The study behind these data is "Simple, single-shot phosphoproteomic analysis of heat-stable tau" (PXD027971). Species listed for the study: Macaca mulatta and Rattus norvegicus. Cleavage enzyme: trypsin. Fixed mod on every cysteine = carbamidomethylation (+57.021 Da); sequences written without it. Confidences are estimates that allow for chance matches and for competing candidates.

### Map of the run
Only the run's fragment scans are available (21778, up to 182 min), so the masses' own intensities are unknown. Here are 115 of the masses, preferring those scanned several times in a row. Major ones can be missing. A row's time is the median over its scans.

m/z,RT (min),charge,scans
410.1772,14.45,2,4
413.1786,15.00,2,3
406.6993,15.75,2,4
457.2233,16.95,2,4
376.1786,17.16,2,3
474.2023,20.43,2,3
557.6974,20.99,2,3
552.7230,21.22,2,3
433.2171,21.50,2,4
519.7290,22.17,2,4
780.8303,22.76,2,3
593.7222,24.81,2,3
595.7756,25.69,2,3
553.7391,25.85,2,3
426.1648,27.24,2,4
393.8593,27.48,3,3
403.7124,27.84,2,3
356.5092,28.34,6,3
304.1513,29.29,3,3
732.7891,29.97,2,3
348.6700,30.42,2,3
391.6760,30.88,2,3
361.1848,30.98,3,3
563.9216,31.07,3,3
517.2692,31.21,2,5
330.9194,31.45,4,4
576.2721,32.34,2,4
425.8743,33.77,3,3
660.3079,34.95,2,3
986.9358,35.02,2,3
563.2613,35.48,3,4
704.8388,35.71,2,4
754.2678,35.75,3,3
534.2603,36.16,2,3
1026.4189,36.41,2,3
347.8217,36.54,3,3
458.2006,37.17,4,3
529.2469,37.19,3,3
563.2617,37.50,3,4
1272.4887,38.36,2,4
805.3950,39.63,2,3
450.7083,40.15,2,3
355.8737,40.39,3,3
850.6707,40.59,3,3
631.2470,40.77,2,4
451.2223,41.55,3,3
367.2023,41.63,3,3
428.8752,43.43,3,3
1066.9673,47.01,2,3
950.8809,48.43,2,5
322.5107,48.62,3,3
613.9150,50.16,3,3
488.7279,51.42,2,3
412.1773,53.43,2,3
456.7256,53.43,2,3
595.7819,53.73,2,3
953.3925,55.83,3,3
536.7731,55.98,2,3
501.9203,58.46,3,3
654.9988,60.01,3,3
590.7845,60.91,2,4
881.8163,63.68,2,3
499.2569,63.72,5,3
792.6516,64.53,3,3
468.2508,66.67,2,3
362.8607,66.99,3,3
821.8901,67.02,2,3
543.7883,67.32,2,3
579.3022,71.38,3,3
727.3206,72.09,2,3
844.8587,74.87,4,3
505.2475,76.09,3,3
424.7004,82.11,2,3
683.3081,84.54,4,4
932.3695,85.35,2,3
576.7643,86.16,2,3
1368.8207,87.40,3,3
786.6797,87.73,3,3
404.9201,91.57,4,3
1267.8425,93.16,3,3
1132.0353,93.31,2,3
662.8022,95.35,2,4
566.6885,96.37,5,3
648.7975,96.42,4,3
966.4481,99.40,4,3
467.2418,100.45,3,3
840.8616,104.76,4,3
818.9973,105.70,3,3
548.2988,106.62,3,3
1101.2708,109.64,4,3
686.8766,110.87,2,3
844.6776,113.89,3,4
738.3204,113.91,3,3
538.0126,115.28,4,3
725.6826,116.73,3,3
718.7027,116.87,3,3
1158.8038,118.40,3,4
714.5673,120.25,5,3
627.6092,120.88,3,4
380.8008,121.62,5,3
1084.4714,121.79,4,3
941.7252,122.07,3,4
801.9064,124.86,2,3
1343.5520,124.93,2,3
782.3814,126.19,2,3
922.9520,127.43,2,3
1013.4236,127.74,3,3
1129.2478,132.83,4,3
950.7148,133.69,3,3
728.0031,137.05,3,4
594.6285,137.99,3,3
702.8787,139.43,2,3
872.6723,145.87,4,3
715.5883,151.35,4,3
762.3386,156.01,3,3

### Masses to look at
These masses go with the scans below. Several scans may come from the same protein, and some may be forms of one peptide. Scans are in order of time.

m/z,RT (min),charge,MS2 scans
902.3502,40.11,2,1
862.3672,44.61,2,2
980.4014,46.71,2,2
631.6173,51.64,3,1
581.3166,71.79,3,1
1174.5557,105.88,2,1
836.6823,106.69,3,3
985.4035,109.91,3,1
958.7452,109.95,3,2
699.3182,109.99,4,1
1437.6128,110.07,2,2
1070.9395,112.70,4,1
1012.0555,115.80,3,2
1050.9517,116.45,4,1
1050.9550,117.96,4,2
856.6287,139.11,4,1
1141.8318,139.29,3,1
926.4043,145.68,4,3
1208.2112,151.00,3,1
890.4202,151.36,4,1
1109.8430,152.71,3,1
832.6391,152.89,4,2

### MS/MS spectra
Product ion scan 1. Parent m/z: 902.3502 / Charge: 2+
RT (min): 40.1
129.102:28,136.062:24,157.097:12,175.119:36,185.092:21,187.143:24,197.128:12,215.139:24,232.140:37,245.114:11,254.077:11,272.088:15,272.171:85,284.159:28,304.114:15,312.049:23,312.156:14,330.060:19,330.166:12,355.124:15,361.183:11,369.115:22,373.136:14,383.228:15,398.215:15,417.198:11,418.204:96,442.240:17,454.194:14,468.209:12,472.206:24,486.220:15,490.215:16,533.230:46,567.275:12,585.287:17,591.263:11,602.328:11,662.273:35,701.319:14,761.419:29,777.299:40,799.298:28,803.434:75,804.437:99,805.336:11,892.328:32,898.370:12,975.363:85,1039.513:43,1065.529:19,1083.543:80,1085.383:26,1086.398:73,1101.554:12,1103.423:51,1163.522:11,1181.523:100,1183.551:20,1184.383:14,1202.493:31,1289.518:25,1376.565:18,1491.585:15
Peptide candidates:
#1 ITDSSVQT(ph)DDEDGEGR: 0.99
Protein: Bassoon presynaptic cytomatrix protein (BSN, F7G7A7)
Fragment assignments: 175.12 = y1, 187.14 = a2, 197.13 = b2-H2O, 215.14 = b2, 232.14 = y2, 304.11 = internal TDS, 312.16 = b3-H2O, 330.17 = b3, 361.18 = y3, 417.20 = b4, 418.20 = y4, 486.22 = b5-H2O, 533.23 = y5, 585.29 = b6-H2O, 662.27 = y6, 777.30 = y7, 892.33 = y8, 975.36 = y9-H3PO4, 1103.42 = y10-H3PO4, 1184.38 = y10-NH3, 1202.49 = y11-H3PO4, 1289.52 = y12-H3PO4, 1376.57 = y13-H3PO4, 1491.59 = y14-H3PO4

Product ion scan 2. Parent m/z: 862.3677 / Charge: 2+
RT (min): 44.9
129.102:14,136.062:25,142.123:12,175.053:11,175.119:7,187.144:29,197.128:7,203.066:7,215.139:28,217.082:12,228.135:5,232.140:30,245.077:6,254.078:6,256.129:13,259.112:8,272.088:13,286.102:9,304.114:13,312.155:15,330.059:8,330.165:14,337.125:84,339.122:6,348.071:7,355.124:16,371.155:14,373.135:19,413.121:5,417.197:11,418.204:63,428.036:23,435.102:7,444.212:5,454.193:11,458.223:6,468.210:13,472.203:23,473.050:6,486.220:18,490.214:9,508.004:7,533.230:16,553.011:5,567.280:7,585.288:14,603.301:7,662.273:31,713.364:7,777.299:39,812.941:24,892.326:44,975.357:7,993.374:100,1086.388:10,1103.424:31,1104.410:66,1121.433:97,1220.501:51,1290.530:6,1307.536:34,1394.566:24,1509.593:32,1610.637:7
Relative to scan 1, this peptide measures about 79.96 Da lighter. Shared peaks include that scan's b4, y1, y2, y4, y5, y6, y7 and y8.
Peptide candidates:
#1 ITDSSVQTDDEDGEGR: 0.99
Protein: Bassoon presynaptic cytomatrix protein (BSN, F7G7A7)
Fragment assignments: 175.12 = y1, 187.14 = a2, 197.13 = b2-H2O, 203.07 = internal DS, 215.14 = b2, 217.08 = internal TD, 228.14 = internal VQ, 232.14 = y2, 245.08 = internal DE, 286.10 = internal TDS-H2O, 304.11 = internal TDS, 312.16 = b3-H2O, 330.17 = b3, 417.20 = b4, 418.20 = y4, 444.21 = internal VQTD, 486.22 = b5-H2O, 533.23 = y5, 585.29 = b6-H2O, 603.30 = b6, 662.27 = y6, 777.30 = y7, 892.33 = y8, 975.36 = y9-H2O, 993.37 = y9, 1103.42 = y10-H2O, 1104.41 = y10-NH3, 1121.43 = y10, 1220.50 = y11, 1307.54 = y12, 1394.57 = y13, 1509.59 = y14, 1610.64 = y15

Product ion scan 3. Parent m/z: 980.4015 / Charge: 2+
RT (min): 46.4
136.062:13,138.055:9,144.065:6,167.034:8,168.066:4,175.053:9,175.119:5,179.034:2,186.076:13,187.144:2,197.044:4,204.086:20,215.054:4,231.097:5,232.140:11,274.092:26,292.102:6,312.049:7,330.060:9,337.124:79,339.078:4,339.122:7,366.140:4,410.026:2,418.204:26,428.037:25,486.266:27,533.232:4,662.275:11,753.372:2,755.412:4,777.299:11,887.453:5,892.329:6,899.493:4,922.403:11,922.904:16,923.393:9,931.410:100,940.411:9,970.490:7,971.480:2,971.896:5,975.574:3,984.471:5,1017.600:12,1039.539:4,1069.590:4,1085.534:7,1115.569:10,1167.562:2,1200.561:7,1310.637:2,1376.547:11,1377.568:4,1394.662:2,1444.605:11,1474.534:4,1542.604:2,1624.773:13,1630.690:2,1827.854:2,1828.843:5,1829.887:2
Against scan 1, the neutral mass is about 156.10 Da heavier. The peaks in common include scan 1's y1, y2, y4, y5, y6, y7 and y8. Shifted by that mass: that scan's b3 to 486.27 (b4 here).
Peptide candidates:
#1 RITDSSVQT(ph)DDEDGEGR: 0.95
Protein: Bassoon presynaptic cytomatrix protein (BSN, F7G7A7)
Fragment assignments: 175.12 = y1, 232.14 = y2, 418.20 = y4, 486.27 = b4, 533.23 = y5, 662.28 = y6, 777.30 = y7, 887.45 = b8, 892.33 = y8, 931.41 = prec-H3PO4^2, 970.49 = b9-H3PO4, 971.90 = prec-NH3^2, 1085.53 = b10-H3PO4, 1200.56 = b11-H3PO4, 1376.55 = y13-H3PO4, 1444.61 = b13-H3PO4, 1474.53 = y13, 1542.60 = b13, 1630.69 = b15-H3PO4

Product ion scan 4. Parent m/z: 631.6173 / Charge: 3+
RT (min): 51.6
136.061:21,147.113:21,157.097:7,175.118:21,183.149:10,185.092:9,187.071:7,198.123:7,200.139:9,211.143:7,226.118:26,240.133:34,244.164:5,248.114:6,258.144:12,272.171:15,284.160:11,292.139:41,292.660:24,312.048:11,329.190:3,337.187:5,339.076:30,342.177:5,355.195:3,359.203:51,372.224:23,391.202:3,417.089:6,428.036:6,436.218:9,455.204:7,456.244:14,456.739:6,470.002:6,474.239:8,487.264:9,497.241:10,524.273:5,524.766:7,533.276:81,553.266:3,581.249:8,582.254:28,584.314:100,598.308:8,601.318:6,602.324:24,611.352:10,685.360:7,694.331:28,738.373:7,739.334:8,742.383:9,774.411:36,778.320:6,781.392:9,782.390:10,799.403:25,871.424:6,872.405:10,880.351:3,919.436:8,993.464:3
Peptide candidates:
#1 EKPLS(ph)ASDGEGGTPQPSR: 0.50
#2 EKPLSAS(ph)DGEGGTPQPSR: 0.45
Protein: Bassoon presynaptic cytomatrix protein (BSN, F7G7A7)
Fragment assignments, assuming the first: 175.12 = y1, 240.13 = b2-H2O, 258.14 = b2, 292.66 = y5^2, 337.19 = b3-H2O, 342.18 = y3-NH3, 355.20 = b3, 359.20 = y3, 391.20 = y8-H2O^2, 487.26 = y4, 584.31 = y5, 685.36 = y6, 742.38 = y7, 781.39 = y8-H2O, 799.40 = y8

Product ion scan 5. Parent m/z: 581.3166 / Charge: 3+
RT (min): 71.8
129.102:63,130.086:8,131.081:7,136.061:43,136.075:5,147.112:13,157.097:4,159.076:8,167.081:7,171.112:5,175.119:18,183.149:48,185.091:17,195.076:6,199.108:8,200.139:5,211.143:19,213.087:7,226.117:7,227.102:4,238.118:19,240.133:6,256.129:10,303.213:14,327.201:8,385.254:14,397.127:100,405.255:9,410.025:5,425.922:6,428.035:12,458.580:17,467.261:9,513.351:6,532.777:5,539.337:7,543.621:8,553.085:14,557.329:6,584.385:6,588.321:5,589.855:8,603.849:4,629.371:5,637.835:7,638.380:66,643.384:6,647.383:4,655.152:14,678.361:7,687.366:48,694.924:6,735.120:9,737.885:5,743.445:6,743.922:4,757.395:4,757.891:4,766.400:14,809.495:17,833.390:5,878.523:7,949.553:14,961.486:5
Peptide candidates:
#1 ASPLPTKAS(ph)PQAKPLR: 0.99
Protein: Bassoon presynaptic cytomatrix protein (BSN, F7G7A7)
Fragment assignments: 131.08 = a2, 159.08 = b2, 175.12 = y1, 238.12 = b3-H2O, 256.13 = b3, 327.20 = internal PTK, 385.25 = y3, 405.26 = y7^2, 513.35 = y4, 539.34 = y10-H3PO4^2, 584.39 = y5, 588.32 = y10^2, 589.86 = y11-H3PO4^2, 638.38 = y12-H3PO4^2, 678.36 = y12-H2O^2, 687.37 = y12^2, 694.92 = y13-H3PO4^2, 743.45 = y14-H3PO4^2, 743.92 = y13^2, 809.50 = y7, 878.52 = y8-H3PO4, 949.55 = y9-H3PO4

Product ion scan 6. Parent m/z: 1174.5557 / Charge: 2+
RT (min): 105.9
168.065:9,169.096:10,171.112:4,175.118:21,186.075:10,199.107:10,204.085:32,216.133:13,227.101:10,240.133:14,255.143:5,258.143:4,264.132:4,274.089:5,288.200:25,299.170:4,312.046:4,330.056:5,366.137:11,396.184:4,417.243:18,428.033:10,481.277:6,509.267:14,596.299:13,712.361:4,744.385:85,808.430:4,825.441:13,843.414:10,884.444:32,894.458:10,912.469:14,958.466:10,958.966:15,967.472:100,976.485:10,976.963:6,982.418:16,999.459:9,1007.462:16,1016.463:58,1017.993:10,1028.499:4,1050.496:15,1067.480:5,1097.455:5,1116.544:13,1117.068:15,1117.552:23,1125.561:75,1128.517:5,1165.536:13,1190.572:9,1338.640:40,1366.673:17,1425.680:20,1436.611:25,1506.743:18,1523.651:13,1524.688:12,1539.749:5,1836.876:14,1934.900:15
Peptide candidates:
#1 SKTPPSNLSPIEDAS(ph)PTEELR: 0.99
Protein: Bassoon presynaptic cytomatrix protein (BSN, F7G7A7)
Fragment assignments: 175.12 = y1, 199.11 = b2-NH3, 216.13 = b2, 288.20 = y2, 299.17 = b3-H2O, 396.18 = internal PPSN, 417.24 = y3, 509.27 = internal PPSNL, 596.30 = internal PPSNLS, 712.36 = b7, 744.39 = y6, 825.44 = b8, 884.44 = y8-H3PO4, 894.46 = b9-H2O, 912.47 = b9, 967.47 = y18-H3PO4^2, 982.42 = y8, 999.46 = y9-H3PO4, 1007.46 = y18-H2O^2, 1016.46 = y18^2, 1017.99 = y19-H3PO4^2, 1097.46 = y9, 1125.56 = prec-H3PO4^2, 1128.52 = y10-H3PO4, 1165.54 = prec-H2O^2, 1338.64 = y12-H3PO4, 1366.67 = b13, 1425.68 = y13-H3PO4, 1436.61 = y12, 1506.74 = b15-H3PO4, 1523.65 = y13, 1836.88 = y17-H3PO4

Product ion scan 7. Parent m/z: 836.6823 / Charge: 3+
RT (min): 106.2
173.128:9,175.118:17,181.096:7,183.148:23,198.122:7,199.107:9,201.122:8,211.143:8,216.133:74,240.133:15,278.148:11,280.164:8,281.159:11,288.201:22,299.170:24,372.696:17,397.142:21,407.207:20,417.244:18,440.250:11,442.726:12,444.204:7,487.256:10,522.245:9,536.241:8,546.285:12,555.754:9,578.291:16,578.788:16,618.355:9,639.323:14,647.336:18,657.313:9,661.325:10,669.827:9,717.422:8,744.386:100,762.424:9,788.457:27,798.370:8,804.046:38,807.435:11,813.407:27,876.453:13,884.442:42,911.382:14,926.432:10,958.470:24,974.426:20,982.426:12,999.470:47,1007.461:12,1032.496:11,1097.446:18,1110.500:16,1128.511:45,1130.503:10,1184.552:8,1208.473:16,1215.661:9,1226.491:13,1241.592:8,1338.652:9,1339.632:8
Relative to scan 6, this peptide measures about 159.93 Da heavier. Recurring here: that scan's b2, y1, y2, y3, y6, y8 and y9.
Peptide candidates:
#1 SKT(ph)PPSNLS(ph)PIEDAS(ph)PTEELR: 0.85
#2 SKTPPS(ph)NLS(ph)PIEDAS(ph)PTEELR: 0.05
Protein: Bassoon presynaptic cytomatrix protein (BSN, F7G7A7)
Fragment assignments, assuming the first: 175.12 = y1, 183.15 = internal PI-CO, 198.12 = b2-H2O, 199.11 = b2-NH3, 211.14 = internal PI, 216.13 = b2, 288.20 = y2, 299.17 = b3-H3PO4, 372.70 = y6^2, 397.14 = b3, 407.21 = y7-H3PO4^2, 417.24 = y3, 442.73 = y8-H3PO4^2, 444.20 = b8-H2O^2, 536.24 = b10-H3PO4^2, 546.29 = y4, 647.34 = y5, 657.31 = b12-H3PO4^2, 669.83 = y12-H3PO4^2, 744.39 = y6, 807.44 = b8-H3PO4, 813.41 = y7-H3PO4, 884.44 = y8-H3PO4, 911.38 = y7, 974.43 = b9-H3PO4, 982.43 = y8, 999.47 = y9-H3PO4, 1007.46 = y18-H3PO4^2, 1097.45 = y9, 1128.51 = y10-H3PO4, 1208.47 = y10-H2O, 1226.49 = y10, 1241.59 = y11-H3PO4, 1338.65 = y12-H3PO4

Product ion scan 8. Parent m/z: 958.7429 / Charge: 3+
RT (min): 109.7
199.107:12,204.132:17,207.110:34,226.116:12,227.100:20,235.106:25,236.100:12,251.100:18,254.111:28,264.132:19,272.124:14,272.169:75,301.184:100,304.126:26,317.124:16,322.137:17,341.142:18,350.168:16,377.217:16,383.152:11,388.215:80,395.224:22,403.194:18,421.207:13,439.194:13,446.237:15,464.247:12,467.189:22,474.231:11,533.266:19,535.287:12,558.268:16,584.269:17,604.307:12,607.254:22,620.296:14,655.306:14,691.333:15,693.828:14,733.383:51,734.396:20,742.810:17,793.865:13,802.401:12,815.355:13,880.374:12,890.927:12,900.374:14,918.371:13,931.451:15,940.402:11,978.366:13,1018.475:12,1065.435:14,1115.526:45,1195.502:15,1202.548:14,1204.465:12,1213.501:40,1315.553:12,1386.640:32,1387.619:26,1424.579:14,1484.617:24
Peptide candidates:
#1 AYSYVASSS(ph)PPLSPSSPSES(ph)PTFSPGK: 0.65
#2 AYSYVASS(ph)SPPLSPSSPSES(ph)PTFSPGK: 0.15
#3 AYSYVAS(ph)SSPPLSPSSPSES(ph)PTFSPGK: 0.15
Protein: Bassoon presynaptic cytomatrix protein (BSN, F7G7A7)
Fragment assignments, assuming the first: 199.11 = internal PT, 204.13 = y2, 207.11 = a2, 235.11 = b2, 251.10 = internal YS, 301.18 = y3, 304.13 = b3-H2O, 322.14 = b3, 350.17 = internal SYV, 388.22 = y4, 395.22 = internal PPLS, 421.21 = internal SYVA, 467.19 = b4-H2O, 535.29 = y5, 558.27 = y11-H3PO4^2, 584.27 = b5, 607.25 = y11^2, 655.31 = b6, 693.83 = y14-H3PO4^2, 733.38 = y7, 742.81 = y14^2, 802.40 = y8-H3PO4, 890.93 = y18-H3PO4^2, 900.37 = y8, 931.45 = y9-H3PO4, 1018.48 = y10-H3PO4, 1115.53 = y11-H3PO4, 1195.50 = y23^2, 1202.55 = y12-H3PO4, 1213.50 = y11, 1386.64 = y14-H3PO4, 1484.62 = y14

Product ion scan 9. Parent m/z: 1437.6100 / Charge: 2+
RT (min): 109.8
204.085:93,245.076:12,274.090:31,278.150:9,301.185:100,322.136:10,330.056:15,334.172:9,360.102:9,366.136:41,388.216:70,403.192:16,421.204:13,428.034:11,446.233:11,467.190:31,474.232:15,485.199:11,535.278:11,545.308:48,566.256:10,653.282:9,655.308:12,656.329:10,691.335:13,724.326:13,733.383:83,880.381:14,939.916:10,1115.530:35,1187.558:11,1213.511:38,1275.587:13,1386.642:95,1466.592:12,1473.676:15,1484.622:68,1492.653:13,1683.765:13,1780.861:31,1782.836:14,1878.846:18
Peptide candidates:
#1 AYSYVASSS(ph)PPLSPSSPSES(ph)PTFSPGK: 0.50
#2 AYSYVAS(ph)SSPPLSPSSPSES(ph)PTFSPGK: 0.20
#3 AYSYVASS(ph)SPPLSPSSPSES(ph)PTFSPGK: 0.10
Protein: Bassoon presynaptic cytomatrix protein (BSN, F7G7A7)
Fragment assignments, assuming the first: 301.19 = y3, 322.14 = b3, 334.17 = internal YVA, 388.22 = y4, 421.20 = internal SYVA, 467.19 = b4-H2O, 485.20 = b4, 535.28 = y5, 566.26 = b5-H2O, 655.31 = b6, 724.33 = b7-H2O, 733.38 = y7, 939.92 = y18^2, 1115.53 = y11-H3PO4, 1213.51 = y11, 1386.64 = y14-H3PO4, 1466.59 = y14-H2O, 1473.68 = y15-H3PO4, 1484.62 = y14, 1780.86 = y18-H3PO4, 1878.85 = y18

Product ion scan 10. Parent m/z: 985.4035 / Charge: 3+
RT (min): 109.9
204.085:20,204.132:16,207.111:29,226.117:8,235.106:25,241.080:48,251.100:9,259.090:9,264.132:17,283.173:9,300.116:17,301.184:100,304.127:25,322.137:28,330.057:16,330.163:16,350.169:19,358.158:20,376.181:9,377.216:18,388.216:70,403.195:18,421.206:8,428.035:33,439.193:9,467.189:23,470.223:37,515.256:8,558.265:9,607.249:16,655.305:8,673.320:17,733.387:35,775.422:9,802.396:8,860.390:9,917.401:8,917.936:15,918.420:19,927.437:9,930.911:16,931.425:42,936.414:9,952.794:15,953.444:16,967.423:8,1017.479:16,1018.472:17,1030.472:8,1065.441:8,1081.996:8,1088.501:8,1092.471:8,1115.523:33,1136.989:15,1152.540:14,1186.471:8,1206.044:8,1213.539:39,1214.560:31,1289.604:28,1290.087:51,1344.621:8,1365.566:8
Peptide candidates:
#1 AYSYVASSS(ph)PPLS(ph)PSSPSES(ph)PTFSPGK: 0.50
#2 AYSYVAS(ph)SSPPLS(ph)PSSPSES(ph)PTFSPGK: 0.15
#3 AYSYVASS(ph)SPPLS(ph)PSSPSES(ph)PTFSPGK: 0.15
#4 AYSYVASSS(ph)PPLSPS(ph)SPSES(ph)PTFSPGK: 0.05
Protein: Bassoon presynaptic cytomatrix protein (BSN, F7G7A7)
Fragment assignments, assuming the first: 204.13 = y2, 207.11 = a2, 235.11 = b2, 251.10 = internal YS, 283.17 = y3-H2O, 301.18 = y3, 304.13 = b3-H2O, 322.14 = b3, 350.17 = internal SYV, 388.22 = y4, 421.21 = internal SYVA, 467.19 = b4-H2O, 558.27 = y11-H3PO4^2, 607.25 = y11^2, 655.31 = b6, 733.39 = y7, 802.40 = y8-H3PO4, 930.91 = y18-H3PO4^2, 1018.47 = y10-H3PO4, 1115.52 = y11-H3PO4, 1289.60 = y13-H3PO4

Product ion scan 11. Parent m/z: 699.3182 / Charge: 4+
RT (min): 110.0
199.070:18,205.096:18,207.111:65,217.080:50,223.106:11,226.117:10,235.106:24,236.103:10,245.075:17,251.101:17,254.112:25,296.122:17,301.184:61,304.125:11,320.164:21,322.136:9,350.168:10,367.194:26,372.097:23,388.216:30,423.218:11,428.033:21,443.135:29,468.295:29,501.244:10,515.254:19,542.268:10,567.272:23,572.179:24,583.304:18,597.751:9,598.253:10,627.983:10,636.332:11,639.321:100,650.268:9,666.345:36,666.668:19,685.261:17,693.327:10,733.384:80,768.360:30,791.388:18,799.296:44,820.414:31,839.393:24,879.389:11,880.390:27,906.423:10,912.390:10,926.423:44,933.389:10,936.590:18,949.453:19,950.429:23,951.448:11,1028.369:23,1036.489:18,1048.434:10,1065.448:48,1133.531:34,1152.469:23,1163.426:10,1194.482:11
Peptide candidates:
#1 AYSYVASSS(ph)PPLSPSSPSESPTFSPGK: 0.35
#2 AYSYVASSSPPLS(ph)PSSPSESPTFSPGK: 0.15
#3 AYSYVAS(ph)SSPPLSPSSPSESPTFSPGK: 0.10
#4 AYSYVASS(ph)SPPLSPSSPSESPTFSPGK: 0.10
Protein: Bassoon presynaptic cytomatrix protein (BSN, F7G7A7), if the peptide is right
Fragment assignments, assuming the first: 207.11 = a2, 235.11 = b2, 301.18 = y3, 304.13 = b3-H2O, 322.14 = b3, 350.17 = internal SYV, 367.19 = y7^2, 388.22 = y4, 567.27 = y11^2, 636.33 = y6, 733.38 = y7, 820.41 = y8, 949.45 = y9, 1036.49 = y10, 1133.53 = y11

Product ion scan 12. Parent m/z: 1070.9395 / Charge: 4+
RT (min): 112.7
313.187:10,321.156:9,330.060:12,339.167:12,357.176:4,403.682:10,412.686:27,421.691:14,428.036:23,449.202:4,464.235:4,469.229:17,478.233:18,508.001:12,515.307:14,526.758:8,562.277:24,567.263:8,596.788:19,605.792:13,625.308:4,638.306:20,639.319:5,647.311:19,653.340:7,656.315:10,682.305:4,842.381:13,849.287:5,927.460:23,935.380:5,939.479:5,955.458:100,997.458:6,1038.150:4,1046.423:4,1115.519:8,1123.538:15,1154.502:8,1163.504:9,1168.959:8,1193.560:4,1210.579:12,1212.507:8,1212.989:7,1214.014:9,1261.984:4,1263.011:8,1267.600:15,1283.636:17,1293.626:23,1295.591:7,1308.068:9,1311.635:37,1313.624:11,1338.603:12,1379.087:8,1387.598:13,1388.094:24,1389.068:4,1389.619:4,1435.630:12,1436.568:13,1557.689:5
Peptide candidates:
#1 SRGEHSSTLPASTPSYTSGTS(ph)PTSLSSLEEDSDS(ph)S(ph)PSRR: 0.20
#2 SRGEHSSTLPASTPSYTSGTSPTS(ph)LSSLEEDSDS(ph)S(ph)PSRR: 0.15
#3 SRGEHSSTLPASTPSYTSGTSPTSLS(ph)SLEEDSDS(ph)S(ph)PSRR: 0.10
#4 SRGEHSSTLPASTPSYTSGTSPTSLSS(ph)LEEDSDS(ph)S(ph)PSRR: 0.10
Protein: Bassoon presynaptic cytomatrix protein (BSN, F7G7A7), if the peptide is right
Fragment assignments, assuming the first: 357.18 = internal PAST, 412.69 = b8-H2O^2, 421.69 = b8^2, 449.20 = internal TPSY, 469.23 = b9-H2O^2, 478.23 = b9^2, 515.31 = y4, 526.76 = b10^2, 562.28 = b11^2, 567.26 = b5, 596.79 = b12-H2O^2, 605.79 = b12^2, 647.31 = b13-H2O^2, 656.32 = b13^2, 682.31 = y5, 842.38 = b8, 927.46 = a9, 955.46 = b9, 1046.42 = y18-H2O^2, 1123.54 = b11, 1168.96 = y21-H3PO4^2, 1193.56 = b12-NH3, 1210.58 = b12, 1263.01 = y23-H3PO4^2, 1283.64 = a13, 1293.63 = b13-H2O, 1311.64 = b13, 1436.57 = y26-H3PO4^2

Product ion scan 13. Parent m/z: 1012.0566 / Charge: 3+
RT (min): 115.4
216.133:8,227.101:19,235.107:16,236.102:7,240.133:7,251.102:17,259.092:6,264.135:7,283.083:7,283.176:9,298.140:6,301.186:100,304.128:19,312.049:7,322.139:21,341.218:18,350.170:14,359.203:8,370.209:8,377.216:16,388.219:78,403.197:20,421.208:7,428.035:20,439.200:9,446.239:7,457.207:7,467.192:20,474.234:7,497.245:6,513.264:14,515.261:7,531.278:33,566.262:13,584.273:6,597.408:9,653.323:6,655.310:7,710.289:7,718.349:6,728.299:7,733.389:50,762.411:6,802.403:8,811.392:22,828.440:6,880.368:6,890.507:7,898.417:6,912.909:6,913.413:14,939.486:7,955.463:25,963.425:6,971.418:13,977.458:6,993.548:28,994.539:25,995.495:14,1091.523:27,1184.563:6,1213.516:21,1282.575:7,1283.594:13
Peptide candidates:
#1 AYSYVASSS(ph)PPLS(ph)PSS(ph)PSES(ph)PTFSPGK: 0.35
#2 AYSYVASS(ph)SPPLS(ph)PSS(ph)PSES(ph)PTFSPGK: 0.10
#3 AYSYVASSS(ph)PPLS(ph)PS(ph)SPSES(ph)PTFSPGK: 0.10
#4 AYSYVASS(ph)S(ph)PPLS(ph)PSSPSES(ph)PTFSPGK: 0.10
Protein: Bassoon presynaptic cytomatrix protein (BSN, F7G7A7), if the peptide is right
Fragment assignments, assuming the first: 235.11 = b2, 283.18 = y3-H2O, 301.19 = y3, 304.13 = b3-H2O, 322.14 = b3, 350.17 = internal SYV, 370.21 = y4-H2O, 388.22 = y4, 421.21 = internal SYVA, 467.19 = b4-H2O, 566.26 = b5-H2O, 584.27 = b5, 655.31 = b6, 733.39 = y7, 802.40 = y8-H3PO4, 1213.52 = y11

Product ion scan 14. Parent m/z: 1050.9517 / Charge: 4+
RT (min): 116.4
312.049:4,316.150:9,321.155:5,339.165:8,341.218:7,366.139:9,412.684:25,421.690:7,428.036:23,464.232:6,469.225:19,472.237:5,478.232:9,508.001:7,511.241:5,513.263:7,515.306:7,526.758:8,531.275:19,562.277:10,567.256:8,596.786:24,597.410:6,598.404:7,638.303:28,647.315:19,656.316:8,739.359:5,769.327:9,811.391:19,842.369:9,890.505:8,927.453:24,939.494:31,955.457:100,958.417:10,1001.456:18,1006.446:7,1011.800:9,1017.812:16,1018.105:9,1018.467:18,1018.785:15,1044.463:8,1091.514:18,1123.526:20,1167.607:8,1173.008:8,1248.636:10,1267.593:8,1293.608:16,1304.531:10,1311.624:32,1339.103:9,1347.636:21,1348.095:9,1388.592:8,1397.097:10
Peptide candidates:
#1 SRGEHSSTLPASTPS(ph)YTSGTSPTSLSSLEEDSDSS(ph)PSRR: 0.20
#2 SRGEHSSTLPASTPS(ph)YTSGTS(ph)PTSLSSLEEDSDSSPSRR: 0.15
#3 SRGEHSSTLPASTPSYTSGTS(ph)PTSLSSLEEDSDS(ph)SPSRR: 0.05
Protein: Bassoon presynaptic cytomatrix protein (BSN, F7G7A7), if the peptide is right
Fragment assignments, assuming the first: 412.68 = b8-H2O^2, 421.69 = b8^2, 469.23 = b9-H2O^2, 478.23 = b9^2, 515.31 = y4, 526.76 = b10^2, 562.28 = b11^2, 567.26 = b5, 596.79 = b12-H2O^2, 647.32 = b13-H2O^2, 656.32 = b13^2, 739.36 = b15-H3PO4^2, 769.33 = y6, 842.37 = b8, 955.46 = b9, 1293.61 = b13-H2O, 1311.62 = b13

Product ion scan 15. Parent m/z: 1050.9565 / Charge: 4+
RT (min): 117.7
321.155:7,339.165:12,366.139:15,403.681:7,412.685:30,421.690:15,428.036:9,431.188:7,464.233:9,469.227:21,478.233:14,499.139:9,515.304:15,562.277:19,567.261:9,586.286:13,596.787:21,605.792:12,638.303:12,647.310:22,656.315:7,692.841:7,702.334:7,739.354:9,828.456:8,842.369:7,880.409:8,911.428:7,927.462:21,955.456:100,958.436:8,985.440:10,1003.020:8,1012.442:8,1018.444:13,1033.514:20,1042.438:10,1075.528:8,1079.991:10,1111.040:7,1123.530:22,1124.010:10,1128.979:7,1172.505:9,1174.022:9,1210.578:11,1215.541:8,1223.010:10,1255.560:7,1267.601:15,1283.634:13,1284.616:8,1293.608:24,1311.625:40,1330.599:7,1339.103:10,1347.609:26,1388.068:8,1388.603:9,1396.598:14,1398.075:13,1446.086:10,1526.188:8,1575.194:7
Peptide candidates:
#1 SRGEHSSTLPASTPSYTSGTSPTS(ph)LSSLEEDSDSS(ph)PSRR: 0.25
#2 SRGEHSSTLPASTPSYTSGTS(ph)PTS(ph)LSSLEEDSDSSPSRR: 0.15
#3 SRGEHSSTLPASTPSYTSGTSPT(ph)SLSSLEEDSDSS(ph)PSRR: 0.10
#4 SRGEHSSTLPASTPSYTSGTS(ph)PT(ph)SLSSLEEDSDSSPSRR: 0.10
Protein: Bassoon presynaptic cytomatrix protein (BSN, F7G7A7), if the peptide is right
Fragment assignments, assuming the first: 412.69 = b8-H2O^2, 421.69 = b8^2, 469.23 = b9-H2O^2, 478.23 = b9^2, 515.30 = y4, 562.28 = b11^2, 567.26 = b5, 596.79 = b12-H2O^2, 605.79 = b12^2, 647.31 = b13-H2O^2, 656.32 = b13^2, 739.35 = b15-H2O^2, 842.37 = b8, 880.41 = b17^2, 927.46 = a9, 955.46 = b9, 1128.98 = y21-H3PO4^2, 1172.51 = y22-H3PO4^2, 1210.58 = b12, 1223.01 = y23-H3PO4^2, 1283.63 = a13, 1293.61 = b13-H2O, 1311.63 = b13, 1396.60 = y26-H3PO4^2

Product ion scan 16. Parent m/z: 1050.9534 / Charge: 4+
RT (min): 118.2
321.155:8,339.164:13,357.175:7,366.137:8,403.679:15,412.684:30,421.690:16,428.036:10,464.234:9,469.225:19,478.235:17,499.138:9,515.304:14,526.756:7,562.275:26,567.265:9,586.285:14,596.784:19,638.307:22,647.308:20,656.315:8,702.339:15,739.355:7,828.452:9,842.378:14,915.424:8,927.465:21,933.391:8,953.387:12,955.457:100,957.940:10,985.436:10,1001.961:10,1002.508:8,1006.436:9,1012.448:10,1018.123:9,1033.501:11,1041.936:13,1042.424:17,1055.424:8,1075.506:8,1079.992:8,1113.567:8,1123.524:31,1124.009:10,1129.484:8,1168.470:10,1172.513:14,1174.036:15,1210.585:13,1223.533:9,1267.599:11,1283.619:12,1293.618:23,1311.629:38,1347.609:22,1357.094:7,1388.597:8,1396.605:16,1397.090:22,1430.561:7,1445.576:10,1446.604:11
Peptide candidates:
#1 SRGEHSSTLPASTPSYTSGTSPTSLSSLEEDS(ph)DSS(ph)PSRR: 0.20
#2 SRGEHSSTLPASTPSYTSGTSPTSLSSLEEDSDS(ph)S(ph)PSRR: 0.15
#3 SRGEHSSTLPASTPSYTSGTSPTSLS(ph)SLEEDSDSS(ph)PSRR: 0.10
#4 SRGEHSSTLPASTPSYTSGTSPTS(ph)LSSLEEDSDSS(ph)PSRR: 0.10
Protein: Bassoon presynaptic cytomatrix protein (BSN, F7G7A7), if the peptide is right
Fragment assignments, assuming the first: 357.18 = internal PAST, 412.68 = b8-H2O^2, 421.69 = b8^2, 469.23 = b9-H2O^2, 478.24 = b9^2, 515.30 = y4, 526.76 = b10^2, 562.28 = b11^2, 567.27 = b5, 596.78 = b12-H2O^2, 647.31 = b13-H2O^2, 656.32 = b13^2, 739.36 = b15-H2O^2, 842.38 = b8, 915.42 = b18-NH3^2, 927.47 = a9, 953.39 = y8-H3PO4, 955.46 = b9, 1006.44 = y18-H3PO4^2, 1055.42 = y18^2, 1172.51 = y22-H3PO4^2, 1210.59 = b12, 1293.62 = b13-H2O, 1311.63 = b13, 1396.61 = y26-H3PO4^2, 1445.58 = y26^2

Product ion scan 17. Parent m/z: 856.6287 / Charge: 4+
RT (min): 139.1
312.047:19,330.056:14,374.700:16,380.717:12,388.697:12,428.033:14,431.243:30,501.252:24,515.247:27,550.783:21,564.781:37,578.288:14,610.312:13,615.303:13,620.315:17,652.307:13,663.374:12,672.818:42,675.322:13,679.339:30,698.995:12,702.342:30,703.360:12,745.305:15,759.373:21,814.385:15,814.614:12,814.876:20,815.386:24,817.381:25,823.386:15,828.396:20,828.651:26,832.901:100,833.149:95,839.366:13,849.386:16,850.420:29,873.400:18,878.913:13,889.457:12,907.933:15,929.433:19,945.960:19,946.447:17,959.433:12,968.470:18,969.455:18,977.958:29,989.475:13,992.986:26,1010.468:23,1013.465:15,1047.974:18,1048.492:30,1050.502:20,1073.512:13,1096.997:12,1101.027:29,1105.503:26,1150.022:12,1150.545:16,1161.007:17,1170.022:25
Peptide candidates:
#1 TPPSNLS(ph)PIEDAS(ph)PTEELRQAAEM(ox)EELHR: 0.75
#2 T(ph)PPSNLSPIEDAS(ph)PTEELRQAAEM(ox)EELHR: 0.10
Protein: Bassoon presynaptic cytomatrix protein (BSN, F7G7A7) (or a close relative)
Fragment assignments, assuming the first: 610.31 = b6, 652.31 = y16^3, 679.34 = b7-H3PO4, 814.39 = y13^2, 878.91 = y14^2, 889.46 = b9-H3PO4, 929.43 = y15^2, 945.96 = y16-CH4SO^2, 959.43 = y7, 969.46 = y16-NH3^2, 977.96 = y16^2, 1047.97 = y18-H3PO4^2, 1097.00 = y18^2, 1105.50 = y19-H3PO4^2, 1170.02 = y20-H3PO4^2

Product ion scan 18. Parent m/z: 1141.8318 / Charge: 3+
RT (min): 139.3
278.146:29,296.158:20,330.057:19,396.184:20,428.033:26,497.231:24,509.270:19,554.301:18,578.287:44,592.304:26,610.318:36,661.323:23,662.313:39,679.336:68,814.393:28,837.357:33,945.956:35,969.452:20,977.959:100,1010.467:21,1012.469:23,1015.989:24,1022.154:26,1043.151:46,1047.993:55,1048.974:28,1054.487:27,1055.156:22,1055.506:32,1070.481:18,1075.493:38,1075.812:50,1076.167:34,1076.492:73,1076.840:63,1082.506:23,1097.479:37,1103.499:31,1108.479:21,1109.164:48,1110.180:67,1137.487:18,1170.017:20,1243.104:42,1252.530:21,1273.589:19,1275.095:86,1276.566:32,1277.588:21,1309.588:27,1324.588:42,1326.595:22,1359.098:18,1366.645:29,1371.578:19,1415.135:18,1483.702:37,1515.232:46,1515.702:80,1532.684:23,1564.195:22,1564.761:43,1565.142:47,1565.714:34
Peptide candidates:
#1 TPPSNLS(ph)PIEDAS(ph)PTEELRQAAEM(ox)EELHR: 0.90
Protein: Bassoon presynaptic cytomatrix protein (BSN, F7G7A7) (or a close relative)
Fragment assignments: 278.15 = b3-H2O, 296.16 = b3, 396.18 = internal PPSN, 497.23 = b5, 509.27 = internal PPSNL, 554.30 = y4, 592.30 = b6-H2O, 610.32 = b6, 679.34 = b7-H3PO4, 814.39 = y13^2, 945.96 = y16-CH4SO^2, 969.45 = b9-H2O, 977.96 = y16^2, 1012.47 = y17-H3PO4^2, 1047.99 = y18-H3PO4^2, 1048.97 = b19-H3PO4^2, 1109.16 = prec-H3PO4^3, 1170.02 = y20-H3PO4^2, 1275.10 = y22-H3PO4^2, 1371.58 = b13-H3PO4, 1415.14 = y24-H3PO4^2, 1564.20 = y27-H3PO4^2

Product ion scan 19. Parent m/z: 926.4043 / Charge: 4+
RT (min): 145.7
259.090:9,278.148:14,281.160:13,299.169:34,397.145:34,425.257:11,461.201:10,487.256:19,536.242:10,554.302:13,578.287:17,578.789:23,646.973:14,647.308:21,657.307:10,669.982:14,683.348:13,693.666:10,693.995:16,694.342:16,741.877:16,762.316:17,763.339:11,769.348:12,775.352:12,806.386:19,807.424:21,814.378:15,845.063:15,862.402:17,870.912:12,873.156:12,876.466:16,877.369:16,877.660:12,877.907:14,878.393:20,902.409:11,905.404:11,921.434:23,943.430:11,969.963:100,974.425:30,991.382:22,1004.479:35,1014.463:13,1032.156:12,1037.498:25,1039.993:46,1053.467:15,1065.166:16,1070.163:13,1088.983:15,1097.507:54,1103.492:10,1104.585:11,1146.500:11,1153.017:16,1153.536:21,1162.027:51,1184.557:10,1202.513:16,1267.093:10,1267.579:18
Peptide candidates:
#1 S(ph)KTPPSNLS(ph)PIEDAS(ph)PTEELRQAAEMEELHR: 0.60
#2 SKT(ph)PPSNLS(ph)PIEDAS(ph)PTEELRQAAEMEELHR: 0.35
Protein: Bassoon presynaptic cytomatrix protein (BSN, F7G7A7)
Fragment assignments, assuming the first: 259.09 = internal EE, 299.17 = b3-H3PO4, 397.15 = b3, 425.26 = y3, 536.24 = b10-H3PO4^2, 554.30 = y4, 646.97 = y16^3, 647.31 = y16^3 isotope, 657.31 = b12-H3PO4^2, 683.35 = y5, 694.34 = b7-H3PO4, 741.88 = y12^2, 806.39 = y13^2, 807.42 = b8-H3PO4, 814.38 = y6, 862.40 = y14-NH3^2, 870.91 = y14^2, 905.40 = b8, 921.43 = y15^2, 943.43 = y7, 969.96 = y16^2, 974.43 = b9-H3PO4, 1004.48 = y17-H3PO4^2, 1014.46 = y8, 1039.99 = y18-H3PO4^2, 1053.47 = y17^2, 1088.98 = y18^2, 1097.51 = y19-H3PO4^2, 1146.50 = y19^2, 1162.03 = y20-H3PO4^2, 1184.56 = b11-H3PO4, 1202.51 = y20-NH3^2, 1267.09 = y22-H3PO4^2, 1267.58 = y21^2

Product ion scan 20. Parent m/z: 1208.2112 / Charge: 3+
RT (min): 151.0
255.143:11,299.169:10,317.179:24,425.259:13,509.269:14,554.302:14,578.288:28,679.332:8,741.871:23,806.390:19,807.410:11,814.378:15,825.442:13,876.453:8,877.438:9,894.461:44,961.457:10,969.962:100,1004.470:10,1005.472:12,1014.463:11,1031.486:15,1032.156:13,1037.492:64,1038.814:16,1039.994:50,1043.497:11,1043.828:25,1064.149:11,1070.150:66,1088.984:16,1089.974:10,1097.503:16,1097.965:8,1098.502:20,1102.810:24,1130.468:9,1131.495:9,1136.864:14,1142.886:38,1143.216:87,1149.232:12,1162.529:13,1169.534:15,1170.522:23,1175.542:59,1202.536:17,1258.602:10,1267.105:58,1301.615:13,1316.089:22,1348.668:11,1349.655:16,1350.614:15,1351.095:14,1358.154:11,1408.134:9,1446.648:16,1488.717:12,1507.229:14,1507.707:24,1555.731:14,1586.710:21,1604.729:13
Peptide candidates:
#1 SKTPPSNLS(ph)PIEDAS(ph)PTEELRQAAEMEELHR: 0.90
Protein: Bassoon presynaptic cytomatrix protein (BSN, F7G7A7)
Fragment assignments: 299.17 = b3-H2O, 317.18 = b3, 425.26 = y3, 509.27 = internal PPSNL, 554.30 = y4, 741.87 = y12^2, 806.39 = y13^2, 814.38 = y6, 825.44 = b8, 894.46 = b9-H3PO4, 961.46 = y16-NH3^2, 969.96 = y16^2, 1004.47 = y17-H3PO4^2, 1014.46 = y8, 1039.99 = y18-H3PO4^2, 1088.98 = y18^2, 1097.50 = y19-H3PO4^2, 1102.81 = y28^3, 1175.54 = prec-H3PO4^3, 1202.54 = prec-NH3^3, 1267.11 = y22-H3PO4^2, 1316.09 = y22^2, 1348.67 = b13-H3PO4, 1446.65 = b13, 1586.71 = b15-H3PO4, 1604.73 = y28-H3PO4^2

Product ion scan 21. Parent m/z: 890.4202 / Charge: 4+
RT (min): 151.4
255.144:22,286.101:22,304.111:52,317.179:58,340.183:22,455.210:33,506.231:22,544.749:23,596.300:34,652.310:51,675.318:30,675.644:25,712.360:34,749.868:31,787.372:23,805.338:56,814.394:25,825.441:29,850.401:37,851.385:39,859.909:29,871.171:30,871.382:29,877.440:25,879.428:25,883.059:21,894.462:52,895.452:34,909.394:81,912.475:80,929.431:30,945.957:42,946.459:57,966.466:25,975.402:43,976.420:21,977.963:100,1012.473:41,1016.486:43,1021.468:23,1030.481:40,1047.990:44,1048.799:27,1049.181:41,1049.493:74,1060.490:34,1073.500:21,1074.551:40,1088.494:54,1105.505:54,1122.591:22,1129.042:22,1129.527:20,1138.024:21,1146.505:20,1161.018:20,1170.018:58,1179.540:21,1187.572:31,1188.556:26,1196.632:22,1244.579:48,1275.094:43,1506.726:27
Relative to scan 6, the neutral mass is about 1210.55 Da heavier. The peaks in common include scan 6's b7, b8 and b9.
Peptide candidates:
#1 SKTPPSNLSPIEDAS(ph)PTEELRQAAEM(ox)EELHR: 0.90
Protein: Bassoon presynaptic cytomatrix protein (BSN, F7G7A7)
Fragment assignments: 317.18 = b3, 340.18 = internal PIE, 455.21 = internal PIED, 596.30 = internal PPSNLS, 652.31 = y16^3, 712.36 = b7, 749.87 = y12^2, 814.39 = y13^2, 825.44 = b8, 851.39 = b16^2, 883.06 = y22^3, 894.46 = b9-H2O, 895.45 = b9-NH3, 912.48 = b9, 929.43 = y15^2, 945.96 = y16-CH4SO^2, 946.46 = y16-CH4SO^2 isotope, 977.96 = y16^2, 1012.47 = y17-H3PO4^2, 1047.99 = y18-H3PO4^2, 1105.51 = y19-H3PO4^2, 1170.02 = y20-H3PO4^2, 1275.09 = y22-H3PO4^2, 1506.73 = b15-H3PO4

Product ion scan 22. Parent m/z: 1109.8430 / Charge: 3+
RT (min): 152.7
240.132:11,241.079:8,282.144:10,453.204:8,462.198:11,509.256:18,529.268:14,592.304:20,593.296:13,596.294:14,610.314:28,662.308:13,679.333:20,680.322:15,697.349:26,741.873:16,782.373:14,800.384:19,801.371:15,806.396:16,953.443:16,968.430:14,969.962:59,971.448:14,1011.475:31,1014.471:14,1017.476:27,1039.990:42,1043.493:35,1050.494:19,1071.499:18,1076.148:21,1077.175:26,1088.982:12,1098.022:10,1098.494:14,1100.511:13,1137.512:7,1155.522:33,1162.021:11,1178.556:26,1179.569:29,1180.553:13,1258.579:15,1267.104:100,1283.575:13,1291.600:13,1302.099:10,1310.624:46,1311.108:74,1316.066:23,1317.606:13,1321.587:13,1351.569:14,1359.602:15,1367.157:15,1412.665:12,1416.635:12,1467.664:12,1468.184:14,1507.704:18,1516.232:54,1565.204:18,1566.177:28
Against scan 20, the neutral mass is about 295.10 Da lighter. Recurring here: that scan's y8, y12^2, y13^2, y16^2, y18^2 and y22^2.
Peptide candidates:
#1 TPPSNLSPIEDAS(ph)PTEELRQAAEMEELHR: 0.90
Protein: Bassoon presynaptic cytomatrix protein (BSN, F7G7A7) (or a close relative)
Fragment assignments: 282.14 = internal PPS, 592.30 = b6-H2O, 593.30 = b6-NH3, 610.31 = b6, 679.33 = b7-H2O, 680.32 = b7-NH3, 697.35 = b7, 741.87 = y12^2, 806.40 = y13^2, 969.96 = y16^2, 1014.47 = y8, 1039.99 = y18-H3PO4^2, 1077.18 = prec-H3PO4^3, 1088.98 = y18^2, 1162.02 = y20-H3PO4^2, 1267.10 = y22-H3PO4^2, 1291.60 = b13-H3PO4, 1310.62 = y23-H3PO4^2, 1316.07 = y22^2, 1359.60 = y23^2, 1367.16 = y24-H3PO4^2, 1516.23 = y27-H3PO4^2, 1565.20 = y27^2

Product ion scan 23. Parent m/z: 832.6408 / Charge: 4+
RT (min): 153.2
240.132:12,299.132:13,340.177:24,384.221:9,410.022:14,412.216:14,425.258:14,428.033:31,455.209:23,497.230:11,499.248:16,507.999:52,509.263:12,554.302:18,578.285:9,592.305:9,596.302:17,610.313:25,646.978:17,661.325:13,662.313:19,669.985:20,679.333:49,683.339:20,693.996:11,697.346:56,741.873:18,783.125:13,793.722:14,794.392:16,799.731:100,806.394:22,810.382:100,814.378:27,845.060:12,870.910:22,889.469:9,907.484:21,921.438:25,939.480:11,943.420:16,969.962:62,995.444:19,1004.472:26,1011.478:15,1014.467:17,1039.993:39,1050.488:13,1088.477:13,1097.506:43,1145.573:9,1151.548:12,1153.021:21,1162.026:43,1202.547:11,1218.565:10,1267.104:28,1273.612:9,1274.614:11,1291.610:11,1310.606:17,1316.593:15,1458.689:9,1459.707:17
Same neutral mass as scan 22, in a different charge state and at about the same time. Shared peaks include scan 22's b6, b7, y8, y12^2, y13^2 and y16^2.
Peptide candidates:
#1 TPPSNLSPIEDAS(ph)PTEELRQAAEMEELHR: 0.90
Protein: Bassoon presynaptic cytomatrix protein (BSN, F7G7A7) (or a close relative)
Fragment assignments: 299.13 = internal PSN, 412.22 = internal PSNL, 425.26 = y3, 455.21 = internal PIED, 497.23 = b5, 499.25 = internal PSNLS, 554.30 = y4, 592.31 = b6-H2O, 596.30 = internal PPSNLS, 610.31 = b6, 646.98 = y16^3, 679.33 = b7-H2O, 683.34 = y5, 697.35 = b7, 741.87 = y12^2, 794.39 = b8, 806.39 = y13^2, 814.38 = y6, 870.91 = y14^2, 889.47 = b9-H2O, 907.48 = b9, 921.44 = y15^2, 943.42 = y7, 969.96 = y16^2, 1004.47 = y17-H3PO4^2, 1014.47 = y8, 1039.99 = y18-H3PO4^2, 1097.51 = y19-H3PO4^2, 1151.55 = b11, 1162.03 = y20-H3PO4^2, 1218.57 = y21-H3PO4^2, 1267.10 = y22-H3PO4^2, 1291.61 = b13-H3PO4, 1310.61 = y23-H3PO4^2

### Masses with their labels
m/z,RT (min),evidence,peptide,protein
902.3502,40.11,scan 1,ITDSSVQT(ph)DDEDGEGR,BSN
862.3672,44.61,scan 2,ITDSSVQTDDEDGEGR,BSN
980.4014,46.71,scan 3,RITDSSVQT(ph)DDEDGEGR,BSN
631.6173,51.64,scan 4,EKPLS(ph)ASDGEGGTPQPSR (site uncertain),BSN
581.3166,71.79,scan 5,ASPLPTKAS(ph)PQAKPLR,BSN
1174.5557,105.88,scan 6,SKTPPSNLSPIEDAS(ph)PTEELR,BSN
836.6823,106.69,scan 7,SKT(ph)PPSNLS(ph)PIEDAS(ph)PTEELR (site uncertain),BSN
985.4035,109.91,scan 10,AYSYVASSS(ph)PPLS(ph)PSSPSES(ph)PTFSPGK (site uncertain),BSN
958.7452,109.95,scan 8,AYSYVASSS(ph)PPLSPSSPSES(ph)PTFSPGK (site uncertain),BSN
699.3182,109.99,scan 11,AYSYVASSS(ph)PPLSPSSPSESPTFSPGK (only a guess),"BSN, if the peptide is right"
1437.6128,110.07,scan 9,AYSYVASSS(ph)PPLSPSSPSES(ph)PTFSPGK (site uncertain),BSN
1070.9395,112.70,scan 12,SRGEHSSTLPASTPSYTSGTS(ph)PTSLSSLEEDSDS(ph)S(ph)PSRR (only a guess),"BSN, if the peptide is right"
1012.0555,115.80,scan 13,AYSYVASSS(ph)PPLS(ph)PSS(ph)PSES(ph)PTFSPGK (only a guess),"BSN, if the peptide is right"
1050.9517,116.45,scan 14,SRGEHSSTLPASTPS(ph)YTSGTSPTSLSSLEEDSDSS(ph)PSRR (only a guess),"BSN, if the peptide is right"
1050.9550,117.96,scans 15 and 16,SRGEHSSTLPASTPSYTSGTSPTS(ph)LSSLEEDSDSS(ph)PSRR (only a guess),"BSN, if the peptide is right"
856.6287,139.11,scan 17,TPPSNLS(ph)PIEDAS(ph)PTEELRQAAEM(ox)EELHR (site uncertain),BSN (or a close relative)
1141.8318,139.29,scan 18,TPPSNLS(ph)PIEDAS(ph)PTEELRQAAEM(ox)EELHR,BSN (or a close relative)
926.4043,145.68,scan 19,S(ph)KTPPSNLS(ph)PIEDAS(ph)PTEELRQAAEMEELHR (site uncertain),BSN
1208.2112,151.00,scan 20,SKTPPSNLS(ph)PIEDAS(ph)PTEELRQAAEMEELHR,BSN
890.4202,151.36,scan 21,SKTPPSNLSPIEDAS(ph)PTEELRQAAEM(ox)EELHR,BSN
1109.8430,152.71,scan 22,TPPSNLSPIEDAS(ph)PTEELRQAAEMEELHR,BSN (or a close relative)
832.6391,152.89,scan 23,TPPSNLSPIEDAS(ph)PTEELRQAAEMEELHR,BSN (or a close relative)

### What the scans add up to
- Scans 1, 2, 3, 4, 5, 6, 7, 8, 9, 10, 17, 18, 19, 20, 21, 22 and 23: 8 peptides of Bassoon presynaptic cytomatrix protein (BSN, F7G7A7). These scans cover residues 358-373, 870-900, 1231-1275 and 2361-2377 of its 3722 residues. 1 of the peptides could also come from a close relative. Scans 11, 12, 13, 14, 15 and 16 may belong here too.